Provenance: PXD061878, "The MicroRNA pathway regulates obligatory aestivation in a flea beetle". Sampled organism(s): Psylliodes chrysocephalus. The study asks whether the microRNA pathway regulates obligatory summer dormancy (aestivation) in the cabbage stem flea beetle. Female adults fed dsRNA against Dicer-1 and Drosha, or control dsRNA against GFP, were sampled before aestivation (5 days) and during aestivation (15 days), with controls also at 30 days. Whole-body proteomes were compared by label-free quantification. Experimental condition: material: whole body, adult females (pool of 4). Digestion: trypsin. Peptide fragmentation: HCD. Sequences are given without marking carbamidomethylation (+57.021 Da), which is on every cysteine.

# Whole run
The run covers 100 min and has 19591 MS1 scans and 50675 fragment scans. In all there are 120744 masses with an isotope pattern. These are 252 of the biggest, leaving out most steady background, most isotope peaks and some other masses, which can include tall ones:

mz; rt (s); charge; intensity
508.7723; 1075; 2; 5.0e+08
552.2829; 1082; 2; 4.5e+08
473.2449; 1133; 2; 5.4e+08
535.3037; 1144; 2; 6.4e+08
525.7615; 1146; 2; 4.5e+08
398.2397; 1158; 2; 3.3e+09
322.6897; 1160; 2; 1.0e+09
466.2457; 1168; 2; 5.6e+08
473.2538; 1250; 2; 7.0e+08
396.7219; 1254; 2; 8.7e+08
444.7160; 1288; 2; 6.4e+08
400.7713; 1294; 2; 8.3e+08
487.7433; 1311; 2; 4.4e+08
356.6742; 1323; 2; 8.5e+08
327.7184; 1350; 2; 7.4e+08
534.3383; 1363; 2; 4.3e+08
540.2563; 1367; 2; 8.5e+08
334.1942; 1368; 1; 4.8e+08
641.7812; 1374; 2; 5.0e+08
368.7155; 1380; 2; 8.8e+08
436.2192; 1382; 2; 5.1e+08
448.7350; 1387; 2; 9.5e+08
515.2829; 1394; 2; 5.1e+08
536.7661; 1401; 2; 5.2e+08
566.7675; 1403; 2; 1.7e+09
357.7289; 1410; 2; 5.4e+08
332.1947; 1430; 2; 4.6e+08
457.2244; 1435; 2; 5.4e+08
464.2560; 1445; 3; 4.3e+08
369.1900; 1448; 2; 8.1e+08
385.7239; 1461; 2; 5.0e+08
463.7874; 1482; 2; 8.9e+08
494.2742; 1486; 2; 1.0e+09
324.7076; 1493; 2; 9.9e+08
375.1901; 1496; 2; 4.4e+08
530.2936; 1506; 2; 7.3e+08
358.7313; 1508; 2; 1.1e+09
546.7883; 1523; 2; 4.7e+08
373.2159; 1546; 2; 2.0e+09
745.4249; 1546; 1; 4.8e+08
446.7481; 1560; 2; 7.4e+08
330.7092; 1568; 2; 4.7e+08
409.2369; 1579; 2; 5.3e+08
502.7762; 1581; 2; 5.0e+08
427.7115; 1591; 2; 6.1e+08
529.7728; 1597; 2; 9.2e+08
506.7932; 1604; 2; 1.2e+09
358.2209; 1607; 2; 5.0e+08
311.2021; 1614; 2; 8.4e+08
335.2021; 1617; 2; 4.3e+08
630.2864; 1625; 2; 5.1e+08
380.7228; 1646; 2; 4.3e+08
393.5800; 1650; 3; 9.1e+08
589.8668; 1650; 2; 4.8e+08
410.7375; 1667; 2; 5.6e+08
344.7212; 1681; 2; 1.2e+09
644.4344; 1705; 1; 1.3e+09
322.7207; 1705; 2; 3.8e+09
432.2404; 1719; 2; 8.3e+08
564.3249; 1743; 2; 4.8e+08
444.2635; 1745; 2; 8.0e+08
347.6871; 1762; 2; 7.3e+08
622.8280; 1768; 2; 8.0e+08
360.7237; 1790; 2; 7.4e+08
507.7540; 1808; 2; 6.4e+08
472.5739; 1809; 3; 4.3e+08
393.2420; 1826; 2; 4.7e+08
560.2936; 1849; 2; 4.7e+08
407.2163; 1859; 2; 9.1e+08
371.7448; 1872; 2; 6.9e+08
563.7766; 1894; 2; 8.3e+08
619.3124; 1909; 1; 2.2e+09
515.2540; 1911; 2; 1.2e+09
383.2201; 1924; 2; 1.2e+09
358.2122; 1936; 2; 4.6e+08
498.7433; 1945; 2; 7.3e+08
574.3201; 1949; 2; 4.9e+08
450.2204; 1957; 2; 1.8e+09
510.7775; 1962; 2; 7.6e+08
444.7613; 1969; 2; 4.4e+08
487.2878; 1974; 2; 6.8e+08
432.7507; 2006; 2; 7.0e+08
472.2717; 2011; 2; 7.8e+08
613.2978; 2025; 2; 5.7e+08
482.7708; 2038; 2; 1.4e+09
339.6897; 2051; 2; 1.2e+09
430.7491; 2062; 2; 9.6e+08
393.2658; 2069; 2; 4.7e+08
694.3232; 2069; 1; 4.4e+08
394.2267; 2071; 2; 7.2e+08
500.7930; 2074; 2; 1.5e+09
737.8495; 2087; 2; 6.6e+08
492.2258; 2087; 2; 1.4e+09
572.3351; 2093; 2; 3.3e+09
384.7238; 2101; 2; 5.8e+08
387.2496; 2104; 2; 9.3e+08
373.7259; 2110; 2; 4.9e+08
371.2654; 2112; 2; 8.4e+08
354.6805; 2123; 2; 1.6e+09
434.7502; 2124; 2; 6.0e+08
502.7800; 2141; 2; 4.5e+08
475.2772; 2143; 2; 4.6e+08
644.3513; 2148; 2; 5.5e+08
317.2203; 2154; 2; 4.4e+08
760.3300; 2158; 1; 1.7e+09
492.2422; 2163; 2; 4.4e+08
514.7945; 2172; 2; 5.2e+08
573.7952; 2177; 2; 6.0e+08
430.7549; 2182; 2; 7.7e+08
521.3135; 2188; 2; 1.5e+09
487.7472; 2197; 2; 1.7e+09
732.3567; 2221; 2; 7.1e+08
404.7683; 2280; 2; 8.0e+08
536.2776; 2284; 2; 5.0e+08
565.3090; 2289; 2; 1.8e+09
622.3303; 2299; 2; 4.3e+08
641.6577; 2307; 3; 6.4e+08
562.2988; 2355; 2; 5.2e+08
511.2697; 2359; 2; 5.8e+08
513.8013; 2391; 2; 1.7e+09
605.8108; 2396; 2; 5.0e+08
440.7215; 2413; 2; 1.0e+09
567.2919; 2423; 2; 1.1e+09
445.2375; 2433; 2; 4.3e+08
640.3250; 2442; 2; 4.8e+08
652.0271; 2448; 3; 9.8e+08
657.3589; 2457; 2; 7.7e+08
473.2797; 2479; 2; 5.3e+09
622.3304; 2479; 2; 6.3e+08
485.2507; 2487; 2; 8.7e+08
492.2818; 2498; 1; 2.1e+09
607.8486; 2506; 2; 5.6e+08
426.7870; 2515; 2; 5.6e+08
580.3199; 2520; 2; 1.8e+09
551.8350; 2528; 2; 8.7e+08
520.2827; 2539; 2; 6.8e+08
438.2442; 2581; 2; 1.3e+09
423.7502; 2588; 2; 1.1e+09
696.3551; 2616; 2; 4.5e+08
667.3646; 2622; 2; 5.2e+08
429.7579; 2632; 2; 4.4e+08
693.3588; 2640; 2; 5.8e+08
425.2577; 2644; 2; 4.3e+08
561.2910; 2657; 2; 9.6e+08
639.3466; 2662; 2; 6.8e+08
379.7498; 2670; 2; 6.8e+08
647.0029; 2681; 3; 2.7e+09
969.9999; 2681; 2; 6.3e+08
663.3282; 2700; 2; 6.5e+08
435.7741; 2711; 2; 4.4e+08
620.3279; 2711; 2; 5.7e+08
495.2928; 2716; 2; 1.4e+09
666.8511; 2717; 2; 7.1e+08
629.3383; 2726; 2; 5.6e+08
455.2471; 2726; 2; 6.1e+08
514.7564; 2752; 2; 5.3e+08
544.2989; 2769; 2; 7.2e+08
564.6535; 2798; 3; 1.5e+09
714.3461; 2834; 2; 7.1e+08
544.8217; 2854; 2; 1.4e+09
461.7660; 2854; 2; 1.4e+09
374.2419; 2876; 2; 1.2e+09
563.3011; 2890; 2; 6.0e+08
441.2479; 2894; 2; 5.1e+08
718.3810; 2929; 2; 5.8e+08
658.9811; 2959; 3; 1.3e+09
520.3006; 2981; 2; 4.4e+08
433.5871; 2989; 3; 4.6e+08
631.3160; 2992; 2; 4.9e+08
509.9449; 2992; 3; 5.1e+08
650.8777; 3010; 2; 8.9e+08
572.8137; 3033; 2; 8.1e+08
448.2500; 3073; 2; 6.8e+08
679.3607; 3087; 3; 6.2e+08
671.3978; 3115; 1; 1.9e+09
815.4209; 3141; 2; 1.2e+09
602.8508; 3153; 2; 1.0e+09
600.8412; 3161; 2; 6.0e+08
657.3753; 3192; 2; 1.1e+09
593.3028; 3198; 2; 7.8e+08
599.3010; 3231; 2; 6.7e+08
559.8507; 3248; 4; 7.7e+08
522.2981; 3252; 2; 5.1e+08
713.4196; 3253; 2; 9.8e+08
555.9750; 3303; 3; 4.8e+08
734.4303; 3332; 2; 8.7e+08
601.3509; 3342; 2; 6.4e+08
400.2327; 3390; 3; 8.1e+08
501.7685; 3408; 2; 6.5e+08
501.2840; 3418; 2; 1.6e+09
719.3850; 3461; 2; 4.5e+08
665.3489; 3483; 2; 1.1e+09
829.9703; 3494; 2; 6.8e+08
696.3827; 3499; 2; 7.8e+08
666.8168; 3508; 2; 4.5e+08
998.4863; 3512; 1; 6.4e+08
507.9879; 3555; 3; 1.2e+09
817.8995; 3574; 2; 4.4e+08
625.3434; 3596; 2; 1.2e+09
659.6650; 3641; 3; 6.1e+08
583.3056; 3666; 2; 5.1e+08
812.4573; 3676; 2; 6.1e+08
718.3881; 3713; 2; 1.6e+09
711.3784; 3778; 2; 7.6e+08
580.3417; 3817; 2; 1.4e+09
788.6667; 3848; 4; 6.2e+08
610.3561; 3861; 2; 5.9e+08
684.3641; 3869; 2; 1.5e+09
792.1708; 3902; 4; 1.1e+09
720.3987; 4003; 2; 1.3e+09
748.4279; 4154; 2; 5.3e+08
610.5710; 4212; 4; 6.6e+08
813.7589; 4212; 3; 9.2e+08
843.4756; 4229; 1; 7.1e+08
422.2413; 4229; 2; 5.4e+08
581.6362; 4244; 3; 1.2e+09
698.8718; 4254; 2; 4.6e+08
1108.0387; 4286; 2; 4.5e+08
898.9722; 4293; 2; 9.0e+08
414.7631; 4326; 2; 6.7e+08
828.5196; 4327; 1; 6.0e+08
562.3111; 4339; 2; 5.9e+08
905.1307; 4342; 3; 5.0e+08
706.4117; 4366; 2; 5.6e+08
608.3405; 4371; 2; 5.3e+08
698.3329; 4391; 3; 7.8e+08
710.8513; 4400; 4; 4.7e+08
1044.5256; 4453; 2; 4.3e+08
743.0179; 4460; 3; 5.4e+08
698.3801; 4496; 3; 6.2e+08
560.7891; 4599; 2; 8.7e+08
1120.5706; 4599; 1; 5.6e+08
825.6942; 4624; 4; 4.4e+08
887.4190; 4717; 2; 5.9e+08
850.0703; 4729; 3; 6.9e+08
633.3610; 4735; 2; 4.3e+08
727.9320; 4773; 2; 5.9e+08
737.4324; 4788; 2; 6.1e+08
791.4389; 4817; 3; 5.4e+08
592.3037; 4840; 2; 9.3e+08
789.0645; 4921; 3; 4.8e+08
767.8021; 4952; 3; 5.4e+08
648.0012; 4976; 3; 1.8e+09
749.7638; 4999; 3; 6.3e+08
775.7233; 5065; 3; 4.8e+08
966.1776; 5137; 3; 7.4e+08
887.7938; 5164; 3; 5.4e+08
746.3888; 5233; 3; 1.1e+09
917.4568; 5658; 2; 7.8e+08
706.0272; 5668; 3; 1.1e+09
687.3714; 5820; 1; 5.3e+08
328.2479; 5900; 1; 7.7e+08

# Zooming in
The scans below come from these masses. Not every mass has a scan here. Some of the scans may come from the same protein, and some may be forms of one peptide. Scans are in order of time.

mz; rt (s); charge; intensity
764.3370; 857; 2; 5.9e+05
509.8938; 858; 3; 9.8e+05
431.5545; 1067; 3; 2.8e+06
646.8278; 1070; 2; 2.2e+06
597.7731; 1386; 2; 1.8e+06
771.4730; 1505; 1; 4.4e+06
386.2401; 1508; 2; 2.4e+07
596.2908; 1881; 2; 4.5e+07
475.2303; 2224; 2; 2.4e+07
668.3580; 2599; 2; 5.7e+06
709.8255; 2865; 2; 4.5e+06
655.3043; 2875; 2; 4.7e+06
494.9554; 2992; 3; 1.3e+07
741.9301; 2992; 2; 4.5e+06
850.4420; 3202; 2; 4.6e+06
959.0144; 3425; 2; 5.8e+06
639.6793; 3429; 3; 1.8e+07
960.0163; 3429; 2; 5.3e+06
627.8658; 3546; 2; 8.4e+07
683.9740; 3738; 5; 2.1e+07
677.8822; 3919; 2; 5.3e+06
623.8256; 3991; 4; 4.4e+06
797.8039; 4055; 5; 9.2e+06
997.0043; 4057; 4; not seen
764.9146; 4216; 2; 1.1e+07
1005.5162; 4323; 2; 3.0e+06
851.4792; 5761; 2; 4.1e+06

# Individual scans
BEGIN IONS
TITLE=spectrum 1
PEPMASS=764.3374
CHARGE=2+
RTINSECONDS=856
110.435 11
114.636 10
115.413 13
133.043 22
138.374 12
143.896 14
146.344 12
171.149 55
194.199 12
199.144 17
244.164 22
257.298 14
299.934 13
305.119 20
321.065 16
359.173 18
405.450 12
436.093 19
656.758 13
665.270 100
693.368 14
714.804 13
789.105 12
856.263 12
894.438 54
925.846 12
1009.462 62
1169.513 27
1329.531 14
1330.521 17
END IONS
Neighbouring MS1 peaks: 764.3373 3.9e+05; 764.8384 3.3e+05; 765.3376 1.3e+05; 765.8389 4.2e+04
What each peak is: 244.164 (y2), 693.368 (y7), 894.438 (y10), 1009.462 (y11), 1169.513 (y12), 1329.531 (y13), 665.270 (y13 2+), 714.804 (y14 2+), 199.144 (b2), 359.173 (b3), 656.758 (y13-NH3 2+), 171.149 (a2), 436.093 (int CCD), 133.043 (immonium C(cam))
Top hit: VVCCDGGSGPTGHPK, near certain

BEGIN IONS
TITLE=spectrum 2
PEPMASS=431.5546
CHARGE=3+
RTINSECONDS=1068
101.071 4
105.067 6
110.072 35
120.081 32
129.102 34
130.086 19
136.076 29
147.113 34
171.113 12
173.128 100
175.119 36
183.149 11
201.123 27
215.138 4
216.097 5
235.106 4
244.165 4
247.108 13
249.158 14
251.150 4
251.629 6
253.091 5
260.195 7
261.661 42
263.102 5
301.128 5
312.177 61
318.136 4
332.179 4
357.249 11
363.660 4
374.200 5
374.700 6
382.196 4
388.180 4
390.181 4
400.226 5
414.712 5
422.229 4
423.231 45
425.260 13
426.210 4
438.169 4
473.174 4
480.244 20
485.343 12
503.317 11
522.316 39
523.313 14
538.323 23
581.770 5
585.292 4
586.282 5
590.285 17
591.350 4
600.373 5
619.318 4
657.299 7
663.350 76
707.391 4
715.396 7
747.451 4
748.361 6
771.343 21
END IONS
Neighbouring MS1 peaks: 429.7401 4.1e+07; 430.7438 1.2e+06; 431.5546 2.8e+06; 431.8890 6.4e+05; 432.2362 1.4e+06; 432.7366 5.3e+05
What each peak is: 175.119 (y1), 312.177 (y2), 425.260 (y3), 522.316 (y4), 261.661 (y4 2+), 707.391 (y6), 480.244 (y8 2+), 590.285 (y10 2+), 171.113 (b2), 657.299 (b6), 771.343 (b7), 581.770 (y10-NH3 2+), 110.072 (immonium H), 136.076 (immonium Y)
Top hit: LGYHDANPIHR, near certain

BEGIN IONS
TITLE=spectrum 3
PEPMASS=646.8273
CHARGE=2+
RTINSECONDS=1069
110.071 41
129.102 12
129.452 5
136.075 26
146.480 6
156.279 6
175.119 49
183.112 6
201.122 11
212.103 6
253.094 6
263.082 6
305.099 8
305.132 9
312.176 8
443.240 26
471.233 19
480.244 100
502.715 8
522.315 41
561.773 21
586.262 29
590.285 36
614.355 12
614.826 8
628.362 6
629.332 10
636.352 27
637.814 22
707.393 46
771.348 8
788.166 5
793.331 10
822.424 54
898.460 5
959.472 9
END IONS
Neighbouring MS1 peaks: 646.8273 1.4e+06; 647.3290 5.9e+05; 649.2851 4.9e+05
Same neutral mass as scan 2, at another charge and at about the same time. The peaks in common include that scan's b7, y1, y2, y4, y6, y8 2+ and y10 2+.
What each peak is: 175.119 (y1), 312.176 (y2), 522.315 (y4), 636.352 (y5), 707.393 (y6), 822.424 (y7), 959.472 (y8), 480.244 (y8 2+), 561.773 (y9 2+), 590.285 (y10 2+), 471.233 (b4), 586.262 (b5), 771.348 (b7), 443.240 (a4), 637.814 (precursor-H2O 2+), 212.103 (int NP), 253.094 (int HD), 110.071 (immonium H), 136.075 (immonium Y)
Top hit: LGYHDANPIHR, near certain

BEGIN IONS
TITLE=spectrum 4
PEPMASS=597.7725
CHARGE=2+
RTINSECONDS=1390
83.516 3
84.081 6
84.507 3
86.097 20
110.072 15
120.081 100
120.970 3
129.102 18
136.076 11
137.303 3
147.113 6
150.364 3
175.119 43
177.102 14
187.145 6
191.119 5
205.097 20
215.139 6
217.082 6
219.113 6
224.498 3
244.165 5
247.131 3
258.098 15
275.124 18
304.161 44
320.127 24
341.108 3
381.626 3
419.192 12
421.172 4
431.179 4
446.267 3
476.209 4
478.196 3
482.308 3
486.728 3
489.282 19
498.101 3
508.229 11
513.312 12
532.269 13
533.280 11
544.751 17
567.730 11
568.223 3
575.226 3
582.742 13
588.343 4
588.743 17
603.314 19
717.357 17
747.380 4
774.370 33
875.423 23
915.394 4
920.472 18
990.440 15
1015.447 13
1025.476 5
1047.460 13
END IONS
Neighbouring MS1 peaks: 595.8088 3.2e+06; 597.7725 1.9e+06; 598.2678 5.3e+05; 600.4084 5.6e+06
What each peak is: 175.119 (y1), 304.161 (y2), 419.192 (y3), 532.269 (y4), 603.314 (y5), 717.357 (y6), 774.370 (y7), 875.423 (y8), 990.440 (y9), 1047.460 (y10), 205.097 (b2), 320.127 (b3), 421.172 (b4), 478.196 (b5), 486.728 (y9-H2O 2+), 177.102 (a2), 217.082 (int DT), 86.097 (immonium L/I), 120.081 (immonium F)
Top hit: FGDTGNALDER, near certain

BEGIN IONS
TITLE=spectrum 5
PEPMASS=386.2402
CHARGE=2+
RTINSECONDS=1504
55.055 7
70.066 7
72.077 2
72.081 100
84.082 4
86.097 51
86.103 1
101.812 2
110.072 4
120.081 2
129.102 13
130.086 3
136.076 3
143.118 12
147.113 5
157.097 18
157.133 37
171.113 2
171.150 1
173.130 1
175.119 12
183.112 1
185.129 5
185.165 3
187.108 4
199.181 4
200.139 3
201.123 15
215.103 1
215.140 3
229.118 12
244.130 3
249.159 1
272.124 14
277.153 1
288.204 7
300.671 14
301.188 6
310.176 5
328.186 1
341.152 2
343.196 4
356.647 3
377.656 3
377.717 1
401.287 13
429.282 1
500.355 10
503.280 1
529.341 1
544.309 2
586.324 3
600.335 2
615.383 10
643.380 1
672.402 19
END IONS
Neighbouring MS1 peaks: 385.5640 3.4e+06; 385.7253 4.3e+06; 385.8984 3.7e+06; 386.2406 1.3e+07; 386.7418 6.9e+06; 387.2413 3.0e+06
What each peak is: 175.119 (y1), 288.204 (y2), 401.287 (y3), 500.355 (y4), 615.383 (y5), 672.402 (y6), 157.097 (b2), 272.124 (b3), 129.102 (a2), 244.130 (a3), 187.108 (int DV-CO), 215.103 (int DV), 328.186 (int DVI), 72.081 (immonium V), 86.097 (immonium L/I)
Top hit: VGDVILR, near certain
Further peaks fit a co-eluting peptide: AIDLVVDKPGK/3 at m/z 385.56, with 147.113 (y1), 185.129 (b2), 301.188 (y3), 429.282 (y4), 544.309 (y5), 643.380 (y6)

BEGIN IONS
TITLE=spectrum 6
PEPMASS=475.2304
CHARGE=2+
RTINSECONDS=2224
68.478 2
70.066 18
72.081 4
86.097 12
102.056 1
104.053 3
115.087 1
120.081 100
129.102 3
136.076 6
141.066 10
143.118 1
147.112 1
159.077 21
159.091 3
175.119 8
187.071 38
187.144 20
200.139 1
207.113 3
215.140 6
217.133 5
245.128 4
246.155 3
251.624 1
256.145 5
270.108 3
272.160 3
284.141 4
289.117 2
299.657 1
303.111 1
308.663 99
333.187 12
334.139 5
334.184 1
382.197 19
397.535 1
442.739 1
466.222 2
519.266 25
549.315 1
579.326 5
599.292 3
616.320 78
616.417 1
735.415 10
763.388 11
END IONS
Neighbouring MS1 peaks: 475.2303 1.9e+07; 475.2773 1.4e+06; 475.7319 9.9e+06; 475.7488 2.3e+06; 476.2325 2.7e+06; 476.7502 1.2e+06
What each peak is: 175.119 (y1), 246.155 (y2), 333.187 (y3), 519.266 (y4), 616.320 (y5), 308.663 (y5 2+), 763.388 (y6), 382.197 (y6 2+), 187.071 (b2), 334.139 (b3), 251.624 (y4-NH3 2+), 599.292 (y5-NH3), 299.657 (y5-H2O 2+), 159.077 (a2), 466.222 (precursor-H2O 2+), 217.133 (int FP-CO), 245.128 (int FP), 256.145 (int PW-CO), 284.141 (int PW), 70.066 (immonium P), 102.056 (immonium E), 120.081 (immonium F), 159.091 (immonium W)
Top hit: GEFPWSAR, near certain

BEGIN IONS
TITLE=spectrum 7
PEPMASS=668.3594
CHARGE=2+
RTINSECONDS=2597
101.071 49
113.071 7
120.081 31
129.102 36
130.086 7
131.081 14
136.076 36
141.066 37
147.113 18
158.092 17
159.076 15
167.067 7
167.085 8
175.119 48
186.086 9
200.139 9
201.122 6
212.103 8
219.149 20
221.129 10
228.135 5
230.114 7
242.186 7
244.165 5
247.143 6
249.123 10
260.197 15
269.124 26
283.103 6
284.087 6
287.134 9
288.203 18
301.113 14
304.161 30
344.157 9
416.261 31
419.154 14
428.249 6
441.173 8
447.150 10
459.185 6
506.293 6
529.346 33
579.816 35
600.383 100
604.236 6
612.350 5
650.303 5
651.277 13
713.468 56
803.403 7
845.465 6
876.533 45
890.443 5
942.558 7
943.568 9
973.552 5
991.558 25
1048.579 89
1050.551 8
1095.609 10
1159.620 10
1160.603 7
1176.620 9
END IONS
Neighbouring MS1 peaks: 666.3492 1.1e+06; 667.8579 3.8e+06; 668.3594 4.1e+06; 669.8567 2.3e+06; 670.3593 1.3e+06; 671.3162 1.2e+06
What each peak is: 175.119 (y1), 288.203 (y2), 416.261 (y3), 529.346 (y4), 600.383 (y5), 713.468 (y6), 876.533 (y7), 991.558 (y8), 1048.579 (y9), 159.076 (b2), 287.134 (b3), 344.157 (b4), 459.185 (b5), 1160.603 (b11), 158.092 (y1-NH3), 973.552 (y8-H2O), 1159.620 (y10-NH3), 579.816 (y10-H2O 2+), 141.066 (b2-H2O), 269.124 (b3-H2O), 441.173 (b5-H2O), 604.236 (b6-H2O), 131.081 (a2), 186.086 (int QG), 212.103 (int TQ-H2O), 230.114 (int TQ), 301.113 (int QGD), 101.071 (immonium Q), 136.076 (immonium Y)
Top hit: GTQGDYIALQLR at M+1, near certain

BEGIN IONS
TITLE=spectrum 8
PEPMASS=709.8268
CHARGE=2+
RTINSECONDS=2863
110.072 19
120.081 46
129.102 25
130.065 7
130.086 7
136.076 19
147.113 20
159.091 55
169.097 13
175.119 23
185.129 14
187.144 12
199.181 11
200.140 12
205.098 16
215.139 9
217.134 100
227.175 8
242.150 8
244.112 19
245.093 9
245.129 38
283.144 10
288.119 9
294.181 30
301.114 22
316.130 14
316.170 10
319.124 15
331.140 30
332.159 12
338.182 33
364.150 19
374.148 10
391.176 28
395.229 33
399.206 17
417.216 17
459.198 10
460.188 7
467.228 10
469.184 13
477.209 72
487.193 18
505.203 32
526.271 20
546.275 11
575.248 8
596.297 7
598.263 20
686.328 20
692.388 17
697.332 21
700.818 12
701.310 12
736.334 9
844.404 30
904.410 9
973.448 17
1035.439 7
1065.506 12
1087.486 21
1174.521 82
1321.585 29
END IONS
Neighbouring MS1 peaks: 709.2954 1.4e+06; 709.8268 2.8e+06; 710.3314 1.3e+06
What each peak is: 175.119 (y1), 338.182 (y2), 467.228 (y3), 598.263 (y4), 697.332 (y5), 844.404 (y6), 973.448 (y7), 1087.486 (y8), 1174.521 (y9), 1321.585 (y10), 245.129 (b2), 332.159 (b3), 575.248 (b5), 217.134 (a2), 700.818 (precursor-H2O 2+), 701.310 (precursor-NH3 2+), 120.081 (immonium F), 136.076 (immonium Y)
Top hit: PFSNEFVMEYR, near certain

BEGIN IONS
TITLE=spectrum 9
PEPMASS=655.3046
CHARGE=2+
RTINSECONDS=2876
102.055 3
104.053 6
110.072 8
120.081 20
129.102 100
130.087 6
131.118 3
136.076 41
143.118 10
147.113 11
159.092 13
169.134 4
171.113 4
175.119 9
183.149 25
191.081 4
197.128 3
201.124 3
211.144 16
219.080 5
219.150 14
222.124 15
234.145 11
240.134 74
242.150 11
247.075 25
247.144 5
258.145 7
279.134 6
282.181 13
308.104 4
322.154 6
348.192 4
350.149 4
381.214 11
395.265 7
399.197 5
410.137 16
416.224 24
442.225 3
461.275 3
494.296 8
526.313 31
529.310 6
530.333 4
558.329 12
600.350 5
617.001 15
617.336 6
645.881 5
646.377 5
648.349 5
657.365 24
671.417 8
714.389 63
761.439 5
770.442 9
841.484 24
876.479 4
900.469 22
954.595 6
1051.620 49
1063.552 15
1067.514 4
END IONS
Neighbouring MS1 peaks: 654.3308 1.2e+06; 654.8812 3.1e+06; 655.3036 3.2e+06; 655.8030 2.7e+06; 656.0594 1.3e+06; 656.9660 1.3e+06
What each peak is: 175.119 (y1), 416.224 (y4), 529.310 (y5), 600.350 (y6), 657.365 (y7), 714.389 (y8), 900.469 (y9), 247.075 (b2), 410.137 (b3), 399.197 (y4-NH3), 442.225 (y9-NH3 2+), 219.080 (a2), 242.150 (int GAL), 282.181 (int ALP), 104.053 (immonium M), 136.076 (immonium Y), 159.092 (immonium W)
Top hit: MDYWGGALPGSR, near certain

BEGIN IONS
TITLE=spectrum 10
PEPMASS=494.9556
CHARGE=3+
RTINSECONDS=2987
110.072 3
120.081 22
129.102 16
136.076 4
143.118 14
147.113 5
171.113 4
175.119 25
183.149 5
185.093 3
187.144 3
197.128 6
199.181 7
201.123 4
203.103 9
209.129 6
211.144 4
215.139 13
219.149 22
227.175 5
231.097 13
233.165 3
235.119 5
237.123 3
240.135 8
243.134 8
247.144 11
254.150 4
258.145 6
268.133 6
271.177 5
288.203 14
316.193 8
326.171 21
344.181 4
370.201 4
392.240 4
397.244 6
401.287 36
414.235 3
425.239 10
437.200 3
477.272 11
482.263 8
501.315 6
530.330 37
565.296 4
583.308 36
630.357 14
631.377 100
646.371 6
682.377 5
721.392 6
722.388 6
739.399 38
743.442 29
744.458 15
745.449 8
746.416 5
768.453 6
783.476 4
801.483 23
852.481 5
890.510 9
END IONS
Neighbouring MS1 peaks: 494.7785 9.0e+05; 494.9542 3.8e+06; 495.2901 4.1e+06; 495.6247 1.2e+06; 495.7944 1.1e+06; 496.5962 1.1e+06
What each peak is: 175.119 (y1), 288.203 (y2), 401.287 (y3), 530.330 (y4), 631.377 (y5), 316.193 (y5 2+), 744.458 (y6), 801.483 (y7), 258.145 (b2), 583.308 (b5), 682.377 (b6), 739.399 (b7), 370.201 (b7 2+), 852.481 (b8), 477.272 (b9 2+), 271.177 (y2-NH3), 783.476 (y7-H2O), 392.240 (y7-H2O 2+), 240.135 (b2-H2O), 565.296 (b5-H2O), 721.392 (b7-H2O), 143.118 (int GI-CO), 171.113 (int GI), 183.149 (int PL-CO), 187.144 (int IT-CO), 197.128 (int IT-H2O), 199.181 (int II-CO), 203.103 (int TE-CO), 211.144 (int PL), 215.139 (int IT), 227.175 (int II), 231.097 (int TE), 243.134 (int EI), 326.171 (int PLD), 344.181 (int ITE), 425.239 (int PLDV), 482.263 (int PLDVG)
Top hit: KEPLDVGITEIIR, near certain

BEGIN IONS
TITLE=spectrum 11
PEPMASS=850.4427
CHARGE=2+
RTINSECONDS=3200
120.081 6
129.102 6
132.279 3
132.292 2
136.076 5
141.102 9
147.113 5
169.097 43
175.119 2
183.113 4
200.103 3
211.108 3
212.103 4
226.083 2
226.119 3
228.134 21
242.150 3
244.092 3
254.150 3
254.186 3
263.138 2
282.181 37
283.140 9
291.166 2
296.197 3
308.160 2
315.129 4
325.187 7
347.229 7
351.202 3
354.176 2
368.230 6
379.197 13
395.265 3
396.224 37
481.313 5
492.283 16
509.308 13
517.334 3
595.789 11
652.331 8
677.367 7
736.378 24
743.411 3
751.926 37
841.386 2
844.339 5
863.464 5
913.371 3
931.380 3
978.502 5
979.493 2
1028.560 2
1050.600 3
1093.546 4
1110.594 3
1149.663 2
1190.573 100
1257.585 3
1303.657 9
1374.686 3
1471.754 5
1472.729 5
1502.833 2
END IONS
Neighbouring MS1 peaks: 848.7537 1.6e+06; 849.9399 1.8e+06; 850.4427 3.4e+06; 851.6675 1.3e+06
What each peak is: 147.113 (y1), 347.229 (y3), 517.334 (y5), 677.367 (y6), 863.464 (y8), 1190.573 (y11), 595.789 (y11 2+), 1303.657 (y12), 652.331 (y12 2+), 1374.686 (y13), 1471.754 (y14), 736.378 (y14 2+), 228.134 (b2), 325.187 (b3), 396.224 (b4), 509.308 (b5), 129.102 (y1-H2O), 211.108 (b2-NH3), 308.160 (b3-NH3), 379.197 (b4-NH3), 492.283 (b5-NH3), 368.230 (a4), 481.313 (a5), 141.102 (int PA-CO), 169.097 (int PA), 212.103 (int NP), 282.181 (int PAL), 283.140 (int NPA)
Top hit: LNPALPDDSVCGISIK at M+1, near certain

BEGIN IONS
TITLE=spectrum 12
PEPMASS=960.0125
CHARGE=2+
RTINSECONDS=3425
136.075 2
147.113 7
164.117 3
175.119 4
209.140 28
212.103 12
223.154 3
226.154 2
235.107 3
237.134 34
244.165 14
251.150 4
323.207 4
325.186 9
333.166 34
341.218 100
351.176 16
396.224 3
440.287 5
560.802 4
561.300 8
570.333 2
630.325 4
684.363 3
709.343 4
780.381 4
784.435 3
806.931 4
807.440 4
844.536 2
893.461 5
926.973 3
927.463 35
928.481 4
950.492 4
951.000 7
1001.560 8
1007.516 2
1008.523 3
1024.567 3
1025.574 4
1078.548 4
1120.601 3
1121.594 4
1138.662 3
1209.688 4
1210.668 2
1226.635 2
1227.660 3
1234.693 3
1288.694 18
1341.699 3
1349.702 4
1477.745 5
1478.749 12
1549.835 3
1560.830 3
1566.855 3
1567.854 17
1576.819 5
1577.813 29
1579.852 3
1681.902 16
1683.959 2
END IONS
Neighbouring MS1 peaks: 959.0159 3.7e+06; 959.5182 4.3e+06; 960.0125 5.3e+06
What each peak is: 147.113 (y1), 244.165 (y2), 341.218 (y3), 440.287 (y4), 684.363 (y6), 1024.567 (y9), 1566.855 (y14), 237.134 (b2), 351.176 (b3), 709.343 (b6), 780.381 (b7), 893.461 (b8), 1007.516 (b9), 1120.601 (b10), 560.802 (b10 2+), 1477.745 (b13), 1576.819 (b14), 226.154 (y2-H2O), 323.207 (y3-H2O), 1549.835 (y14-NH3), 333.166 (b3-H2O), 209.140 (a2), 950.492 (precursor-NH3 2+), 212.103 (int NP), 561.300 (b10 2+ 13C), 951.000 (precursor-NH3 2+ 13C), 1008.523 (b9 13C), 1025.574 (y9 13C), 1478.749 (b13 13C), 1567.854 (y14 13C), 1577.813 (b14 13C)
Top hit: HVNPNFAINLIDEVPPK at M+2, likely; alternatively HVNPNFAIN(+0.98)LIDEVPPK at M+1, long shot

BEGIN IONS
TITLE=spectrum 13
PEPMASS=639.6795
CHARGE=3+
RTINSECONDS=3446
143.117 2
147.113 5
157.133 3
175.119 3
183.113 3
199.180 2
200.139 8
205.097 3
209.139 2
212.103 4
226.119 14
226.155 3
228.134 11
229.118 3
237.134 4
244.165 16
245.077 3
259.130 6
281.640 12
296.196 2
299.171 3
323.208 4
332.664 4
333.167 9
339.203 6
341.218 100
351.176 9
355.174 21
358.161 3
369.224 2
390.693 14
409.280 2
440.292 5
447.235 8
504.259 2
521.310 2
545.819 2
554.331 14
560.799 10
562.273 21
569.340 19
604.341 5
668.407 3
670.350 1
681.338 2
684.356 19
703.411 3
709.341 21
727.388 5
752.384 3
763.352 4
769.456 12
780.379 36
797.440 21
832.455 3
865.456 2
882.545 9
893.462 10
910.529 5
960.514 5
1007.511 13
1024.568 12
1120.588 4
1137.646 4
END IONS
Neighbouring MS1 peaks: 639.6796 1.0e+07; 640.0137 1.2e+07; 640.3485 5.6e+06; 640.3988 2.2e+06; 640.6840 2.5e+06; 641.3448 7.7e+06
What each peak is: 147.113 (y1), 244.165 (y2), 341.218 (y3), 440.292 (y4), 684.356 (y6), 797.440 (y7), 910.529 (y8), 1024.568 (y9), 1137.646 (y10), 237.134 (b2), 351.176 (b3), 562.273 (b5), 281.640 (b5 2+), 709.341 (b6), 355.174 (b6 2+), 780.379 (b7), 390.693 (b7 2+), 893.462 (b8), 447.235 (b8 2+), 1007.511 (b9), 504.259 (b9 2+), 1120.588 (b10), 560.799 (b10 2+), 226.155 (y2-H2O), 323.208 (y3-H2O), 333.167 (b3-H2O), 763.352 (b7-NH3), 209.139 (a2), 752.384 (a7), 200.139 (int IN-CO), 212.103 (int NP), 228.134 (int IN), 229.118 (int ID), 245.077 (int DE), 299.171 (int AIN), 358.161 (int IDE)
Top hit: HVNPNFAINLIDEVPPK, near certain

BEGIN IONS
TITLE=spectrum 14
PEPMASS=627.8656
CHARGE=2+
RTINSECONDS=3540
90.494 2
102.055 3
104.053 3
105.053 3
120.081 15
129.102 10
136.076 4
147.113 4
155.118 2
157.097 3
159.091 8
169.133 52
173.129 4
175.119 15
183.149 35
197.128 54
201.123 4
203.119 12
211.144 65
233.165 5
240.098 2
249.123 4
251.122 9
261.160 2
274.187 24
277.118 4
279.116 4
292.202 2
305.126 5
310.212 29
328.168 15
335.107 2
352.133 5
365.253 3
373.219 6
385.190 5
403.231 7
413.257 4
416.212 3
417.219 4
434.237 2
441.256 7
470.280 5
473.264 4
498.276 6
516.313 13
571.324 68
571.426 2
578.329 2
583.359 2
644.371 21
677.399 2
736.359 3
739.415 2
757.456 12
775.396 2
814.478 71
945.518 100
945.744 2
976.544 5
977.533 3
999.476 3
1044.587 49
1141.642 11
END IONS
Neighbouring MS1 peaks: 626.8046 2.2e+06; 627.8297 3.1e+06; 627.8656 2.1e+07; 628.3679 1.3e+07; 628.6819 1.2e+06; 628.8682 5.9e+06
What each peak is: 175.119 (y1), 274.187 (y2), 403.231 (y3), 516.313 (y4), 644.371 (y5), 757.456 (y6), 814.478 (y7), 945.518 (y8), 473.264 (y8 2+), 1044.587 (y9), 1141.642 (y10), 571.324 (y10 2+), 211.144 (b2), 310.212 (b3), 441.256 (b4), 498.276 (b5), 739.415 (b7), 292.202 (b3-H2O), 183.149 (a2), 413.257 (a4), 470.280 (a5), 169.133 (int PV-CO), 197.128 (int PV), 328.168 (int PVM), 385.190 (int PVMG), 102.055 (immonium E), 104.053 (immonium M)
Top hit: LPVMGLQLEVR, near certain

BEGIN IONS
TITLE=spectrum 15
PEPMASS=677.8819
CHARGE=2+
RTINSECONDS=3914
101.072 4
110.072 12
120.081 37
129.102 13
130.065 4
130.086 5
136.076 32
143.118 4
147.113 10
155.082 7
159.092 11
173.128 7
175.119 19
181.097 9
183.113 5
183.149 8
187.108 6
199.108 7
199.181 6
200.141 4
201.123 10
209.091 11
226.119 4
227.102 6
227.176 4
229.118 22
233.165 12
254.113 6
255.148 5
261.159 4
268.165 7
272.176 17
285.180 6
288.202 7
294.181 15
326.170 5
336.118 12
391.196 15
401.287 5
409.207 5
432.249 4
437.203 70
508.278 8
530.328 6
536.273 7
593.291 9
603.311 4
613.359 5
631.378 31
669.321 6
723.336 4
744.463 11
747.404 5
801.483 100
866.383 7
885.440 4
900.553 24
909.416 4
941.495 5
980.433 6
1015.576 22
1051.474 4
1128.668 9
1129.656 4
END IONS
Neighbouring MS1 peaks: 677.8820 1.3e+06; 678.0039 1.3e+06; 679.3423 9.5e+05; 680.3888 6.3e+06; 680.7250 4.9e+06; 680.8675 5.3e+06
Compared with scan 10, the neutral mass is about 128.10 Da lighter. Shared peaks include scan 10's y1, y2, y3, y4, y5, y6 and y7.
What each peak is: 175.119 (y1), 288.202 (y2), 401.287 (y3), 530.328 (y4), 631.378 (y5), 744.463 (y6), 801.483 (y7), 900.553 (y8), 1015.576 (y9), 1128.668 (y10), 613.359 (y11 2+), 227.102 (b2), 209.091 (b2-H2O), 437.203 (b4-H2O), 536.273 (b5-H2O), 593.291 (b6-H2O), 199.108 (a2), 199.181 (int II-CO), 201.123 (int LD-CO), 227.176 (int II), 229.118 (int LD), 326.170 (int PLD)
Top hit: EPLDVGITEIIR, near certain

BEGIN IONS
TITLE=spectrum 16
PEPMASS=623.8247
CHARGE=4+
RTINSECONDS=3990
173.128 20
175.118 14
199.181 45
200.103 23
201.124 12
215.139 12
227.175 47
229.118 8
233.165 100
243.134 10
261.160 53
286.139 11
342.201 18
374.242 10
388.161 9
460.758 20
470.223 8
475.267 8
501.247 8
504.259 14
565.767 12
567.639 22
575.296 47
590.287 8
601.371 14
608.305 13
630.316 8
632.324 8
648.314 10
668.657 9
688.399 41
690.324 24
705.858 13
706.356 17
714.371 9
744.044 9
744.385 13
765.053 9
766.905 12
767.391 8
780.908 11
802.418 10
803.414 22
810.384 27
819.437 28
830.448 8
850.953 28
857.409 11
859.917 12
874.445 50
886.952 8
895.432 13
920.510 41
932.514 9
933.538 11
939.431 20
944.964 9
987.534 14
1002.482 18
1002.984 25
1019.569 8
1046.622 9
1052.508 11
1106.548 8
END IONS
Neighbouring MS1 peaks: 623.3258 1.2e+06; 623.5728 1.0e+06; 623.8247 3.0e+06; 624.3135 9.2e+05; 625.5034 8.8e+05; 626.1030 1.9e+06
What each peak is: 175.118 (y1), 504.259 (y4), 575.296 (y5), 690.324 (y6), 803.414 (y7), 874.445 (y8), 987.534 (y9), 810.384 (y14 2+), 859.917 (y15 2+), 895.432 (y16 2+), 944.964 (y17 2+), 630.316 (y17 3+), 1002.482 (y18 2+), 668.657 (y18 3+), 706.356 (y19 3+), 744.044 (y20 3+), 261.160 (b2), 374.242 (b3), 857.409 (y8-NH3), 233.165 (a2), 199.181 (int LI-CO), 201.124 (int ID-CO), 227.175 (int LI), 229.118 (int ID), 286.139 (int DVA), 342.201 (int LID), 744.385 (y20 3+ 13C), 1002.984 (y18 2+ 13C)
Top hit: LFLIDVAVHDENHLAIDAPTMR at M+2, near certain

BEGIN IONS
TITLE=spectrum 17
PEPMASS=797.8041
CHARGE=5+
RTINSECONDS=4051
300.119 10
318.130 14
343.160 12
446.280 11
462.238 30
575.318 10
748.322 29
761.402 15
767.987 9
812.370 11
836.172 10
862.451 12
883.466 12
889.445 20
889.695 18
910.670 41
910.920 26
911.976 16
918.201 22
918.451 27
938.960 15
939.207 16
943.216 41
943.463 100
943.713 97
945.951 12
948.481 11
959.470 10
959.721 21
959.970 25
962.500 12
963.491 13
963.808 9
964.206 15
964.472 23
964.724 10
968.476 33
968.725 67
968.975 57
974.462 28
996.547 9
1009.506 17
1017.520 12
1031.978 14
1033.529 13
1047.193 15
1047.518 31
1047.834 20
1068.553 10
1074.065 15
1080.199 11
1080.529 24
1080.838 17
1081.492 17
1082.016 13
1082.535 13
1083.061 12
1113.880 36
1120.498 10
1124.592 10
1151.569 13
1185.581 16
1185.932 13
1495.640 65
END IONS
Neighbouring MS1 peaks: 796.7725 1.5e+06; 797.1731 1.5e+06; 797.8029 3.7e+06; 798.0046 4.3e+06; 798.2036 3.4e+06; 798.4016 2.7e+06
What each peak is: 446.280 (y3), 575.318 (y4), 761.402 (y5), 1120.498 (y8), 1495.640 (y11), 748.322 (y11 2+), 812.370 (y12 2+), 945.951 (y15 2+), 974.462 (y16 2+), 1031.978 (y17 2+), 1081.492 (y18 2+), 963.491 (y24 3+), 1047.193 (y26 3+), 1080.199 (y27 3+), 1113.880 (y28 3+), 1151.569 (y29 3+), 862.451 (b15 2+), 911.976 (b16 2+), 1124.592 (b21 2+), 300.119 (int TTD-H2O), 318.130 (int TTD), 1080.529 (y27 3+ 13C)
Top hit: ITTDTITVNHFRPNLVVDGPGLKPYDEDDWEWIK at M+1, near certain

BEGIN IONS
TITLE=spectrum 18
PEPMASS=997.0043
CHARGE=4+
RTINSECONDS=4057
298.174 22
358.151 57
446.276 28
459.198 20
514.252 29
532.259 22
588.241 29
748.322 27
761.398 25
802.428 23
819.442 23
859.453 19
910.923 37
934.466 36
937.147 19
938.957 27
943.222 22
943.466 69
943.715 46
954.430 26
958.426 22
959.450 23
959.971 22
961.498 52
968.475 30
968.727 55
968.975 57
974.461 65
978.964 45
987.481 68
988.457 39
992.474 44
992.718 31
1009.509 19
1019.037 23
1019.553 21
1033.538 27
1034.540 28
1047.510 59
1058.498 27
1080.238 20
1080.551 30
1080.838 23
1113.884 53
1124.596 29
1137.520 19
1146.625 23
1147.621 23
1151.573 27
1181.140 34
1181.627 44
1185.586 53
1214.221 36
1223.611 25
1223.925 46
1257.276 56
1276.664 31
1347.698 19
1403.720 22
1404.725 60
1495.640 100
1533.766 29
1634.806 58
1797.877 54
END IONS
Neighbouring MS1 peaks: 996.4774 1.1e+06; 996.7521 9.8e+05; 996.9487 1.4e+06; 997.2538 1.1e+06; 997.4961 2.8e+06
What each peak is: 446.276 (y3), 761.398 (y5), 1495.640 (y11), 748.322 (y11 2+), 974.461 (y16 2+), 1113.884 (y28 3+), 1151.573 (y29 3+), 1223.611 (y31 3+), 1257.276 (y32 3+), 943.222 (y32 4+), 968.475 (y33 4+), 532.259 (b5), 1019.037 (b18 2+), 1124.596 (b21 2+), 1181.140 (b22 2+), 298.174 (b3-H2O), 514.252 (b5-H2O), 943.466 (y32 4+ 13C), 943.715 (y32 4+ 13C2), 968.727 (y33 4+ 13C), 968.975 (y33 4+ 13C2)
Top hit: ITTDTITVNHFRPNLVVDGPGLKPYDEDDWEWIK at M+1, very likely

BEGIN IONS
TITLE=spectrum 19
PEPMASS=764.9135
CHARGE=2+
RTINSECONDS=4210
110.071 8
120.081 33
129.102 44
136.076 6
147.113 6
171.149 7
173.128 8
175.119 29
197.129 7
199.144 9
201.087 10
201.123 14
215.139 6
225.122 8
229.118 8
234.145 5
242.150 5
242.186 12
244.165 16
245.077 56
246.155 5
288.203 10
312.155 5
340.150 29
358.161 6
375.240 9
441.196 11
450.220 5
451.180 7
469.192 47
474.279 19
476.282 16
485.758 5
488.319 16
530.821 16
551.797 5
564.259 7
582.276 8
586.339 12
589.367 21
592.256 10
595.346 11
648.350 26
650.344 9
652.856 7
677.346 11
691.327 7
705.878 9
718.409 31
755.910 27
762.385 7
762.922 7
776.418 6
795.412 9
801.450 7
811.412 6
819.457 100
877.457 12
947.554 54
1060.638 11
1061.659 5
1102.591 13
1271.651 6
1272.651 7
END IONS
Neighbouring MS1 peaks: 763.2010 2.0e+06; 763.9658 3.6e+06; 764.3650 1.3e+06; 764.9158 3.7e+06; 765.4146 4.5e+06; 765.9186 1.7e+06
What each peak is: 175.119 (y1), 288.203 (y2), 476.282 (y4), 589.367 (y5), 718.409 (y6), 819.457 (y7), 947.554 (y8), 474.279 (y8 2+), 1060.638 (y9), 530.821 (y9 2+), 595.346 (y10 2+), 652.856 (y11 2+), 225.122 (b2), 340.150 (b3), 469.192 (b4), 582.276 (b5), 811.412 (b7), 801.450 (y7-H2O), 586.339 (y10-H2O 2+), 451.180 (b4-H2O), 197.129 (a2), 312.155 (a3), 441.196 (a4), 755.910 (precursor-H2O 2+), 173.128 (int SL-CO), 201.123 (int SL), 215.139 (int LT), 229.118 (int LD), 242.186 (int LK), 245.077 (int DE), 358.161 (int LDE)
Top hit: (-17.03)-QLDELKTELTSLR, near certain

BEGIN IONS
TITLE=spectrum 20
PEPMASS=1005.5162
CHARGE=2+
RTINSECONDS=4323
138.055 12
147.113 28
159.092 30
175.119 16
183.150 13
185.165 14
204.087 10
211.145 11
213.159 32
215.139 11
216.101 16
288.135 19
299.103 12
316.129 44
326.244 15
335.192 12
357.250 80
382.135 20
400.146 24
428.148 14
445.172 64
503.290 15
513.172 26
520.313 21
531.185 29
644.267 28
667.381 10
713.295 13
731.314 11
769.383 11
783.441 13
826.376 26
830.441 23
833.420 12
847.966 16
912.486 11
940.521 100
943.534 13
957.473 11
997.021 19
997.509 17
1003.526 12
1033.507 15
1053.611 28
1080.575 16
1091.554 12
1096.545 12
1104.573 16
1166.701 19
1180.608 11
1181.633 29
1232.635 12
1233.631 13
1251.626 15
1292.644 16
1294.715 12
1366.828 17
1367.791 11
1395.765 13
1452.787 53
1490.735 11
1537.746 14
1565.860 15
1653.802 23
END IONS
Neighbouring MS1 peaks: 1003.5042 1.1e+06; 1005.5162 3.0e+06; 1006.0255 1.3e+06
What each peak is: 147.113 (y1), 357.250 (y3), 520.313 (y4), 667.381 (y5), 830.441 (y6), 943.534 (y7), 1080.575 (y8), 1181.633 (y9), 1294.715 (y10), 1395.765 (y11), 1452.787 (y12), 1565.860 (y13), 783.441 (y13 2+), 847.966 (y14 2+), 912.486 (y15 2+), 316.129 (b2), 445.172 (b3), 1180.608 (b10), 1490.735 (b12), 1653.802 (b13), 503.290 (y4-NH3), 288.135 (a2), 997.021 (precursor-NH3 2+), 183.150 (int PL-CO), 211.145 (int PL), 215.139 (int TL), 159.092 (immonium W)
Top hit: WEEIGTLTHLYFYPLK, very likely

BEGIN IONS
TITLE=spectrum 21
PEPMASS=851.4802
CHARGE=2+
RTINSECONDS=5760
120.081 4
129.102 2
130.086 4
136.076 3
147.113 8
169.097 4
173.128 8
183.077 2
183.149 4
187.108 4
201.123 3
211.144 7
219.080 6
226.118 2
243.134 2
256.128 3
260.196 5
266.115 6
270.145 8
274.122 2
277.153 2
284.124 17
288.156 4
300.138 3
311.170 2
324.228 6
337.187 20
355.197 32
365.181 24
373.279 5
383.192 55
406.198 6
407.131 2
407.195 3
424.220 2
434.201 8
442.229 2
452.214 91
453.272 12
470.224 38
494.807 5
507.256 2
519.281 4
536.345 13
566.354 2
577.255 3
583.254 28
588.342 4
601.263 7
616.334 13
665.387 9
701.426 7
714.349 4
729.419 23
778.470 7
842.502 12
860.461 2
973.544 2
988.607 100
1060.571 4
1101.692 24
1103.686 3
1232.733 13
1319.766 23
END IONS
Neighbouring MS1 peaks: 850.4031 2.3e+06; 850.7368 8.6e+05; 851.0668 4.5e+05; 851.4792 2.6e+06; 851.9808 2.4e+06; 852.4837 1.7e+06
What each peak is: none
Top hit: unidentified

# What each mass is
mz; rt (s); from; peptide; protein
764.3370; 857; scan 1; VVCCDGGSGPTGHPK; Zinc finger CHCC-type domain-containing protein (A0A9P0D2Z2)
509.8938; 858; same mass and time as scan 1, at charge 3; VVCCDGGSGPTGHPK; Zinc finger CHCC-type domain-containing protein (A0A9P0D2Z2)
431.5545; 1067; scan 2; LGYHDANPIHR; MOSC domain-containing protein (A0A9P0CLJ0)
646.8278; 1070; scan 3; LGYHDANPIHR; MOSC domain-containing protein (A0A9P0CLJ0)
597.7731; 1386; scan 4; FGDTGNALDER; Neurexin-4 (A0A9P0CL03)
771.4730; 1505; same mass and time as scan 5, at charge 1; VGDVILR; MOSC domain-containing protein (A0A9P0CLJ0)
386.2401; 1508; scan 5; VGDVILR; MOSC domain-containing protein (A0A9P0CLJ0)
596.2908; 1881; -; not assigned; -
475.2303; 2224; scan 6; GEFPWSAR; CLIP domain-containing serine protease (A0A9P0CQC8)
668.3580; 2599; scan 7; GTQGDYIALQLR at M+1; Neurexin-4 (A0A9P0CL03)
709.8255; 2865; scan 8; PFSNEFVMEYR; Neurexin-4 (A0A9P0CL03)
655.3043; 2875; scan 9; MDYWGGALPGSR; Neurexin-4 (A0A9P0CL03)
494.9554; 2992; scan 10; KEPLDVGITEIIR; CLIP domain-containing serine protease (A0A9P0CQC8)
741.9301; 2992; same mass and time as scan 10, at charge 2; KEPLDVGITEIIR; CLIP domain-containing serine protease (A0A9P0CQC8)
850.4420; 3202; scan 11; LNPALPDDSVCGISIK at M+1; CLIP domain-containing serine protease (A0A9P0CQC8)
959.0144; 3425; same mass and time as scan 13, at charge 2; HVNPNFAINLIDEVPPK; Zinc finger CHCC-type domain-containing protein (A0A9P0D2Z2)
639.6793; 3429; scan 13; HVNPNFAINLIDEVPPK; Zinc finger CHCC-type domain-containing protein (A0A9P0D2Z2)
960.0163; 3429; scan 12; HVNPNFAINLIDEVPPK at M+2 (uncertain); Zinc finger CHCC-type domain-containing protein (A0A9P0D2Z2)
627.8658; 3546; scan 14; LPVMGLQLEVR; MOSC domain-containing protein (A0A9P0CLJ0)
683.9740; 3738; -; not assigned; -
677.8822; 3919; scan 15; EPLDVGITEIIR; CLIP domain-containing serine protease (A0A9P0CQC8)
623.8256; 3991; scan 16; LFLIDVAVHDENHLAIDAPTMR at M+2; MOSC domain-containing protein (A0A9P0CLJ0)
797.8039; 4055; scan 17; ITTDTITVNHFRPNLVVDGPGLKPYDEDDWEWIK at M+1; MOSC domain-containing protein (A0A9P0CLJ0)
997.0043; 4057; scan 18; ITTDTITVNHFRPNLVVDGPGLKPYDEDDWEWIK at M+1; MOSC domain-containing protein (A0A9P0CLJ0)
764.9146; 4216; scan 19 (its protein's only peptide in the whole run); (-17.03)-QLDELKTELTSLR; Large ribosomal subunit protein uL29 (A0A9P0CZA9) (rests on one peptide)
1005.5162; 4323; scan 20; WEEIGTLTHLYFYPLK; MOSC domain-containing protein (A0A9P0CLJ0)
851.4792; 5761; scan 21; not assigned; -

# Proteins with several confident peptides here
- Scans 1, 12 and 13: 2 peptides of Zinc finger CHCC-type domain-containing protein (PSYICH_LOCUS13291, A0A9P0D2Z2). These scans cover residues 95-111 and 117-131 of its 158 residues.
- Scans 2, 3, 5, 14, 16, 17, 18 and 20: 6 peptides of MOSC domain-containing protein (PSYICH_LOCUS7848, A0A9P0CLJ0). These scans cover residues 39-54, 107-128, 179-189, 235-275 and 317-327 of its 344 residues.
- Scans 4, 7, 8 and 9: 4 peptides of Neurexin-4 (PSYICH_LOCUS3388, A0A9P0CL03). These scans cover residues 90-100, 215-226, 699-710 and 760-770 of its 930 residues.
- Scans 6, 10, 11 and 15: 4 peptides of CLIP domain-containing serine protease (PSYICH_LOCUS7496, A0A9P0CQC8). These scans cover residues 99-114, 127-134 and 193-205 of its 362 residues.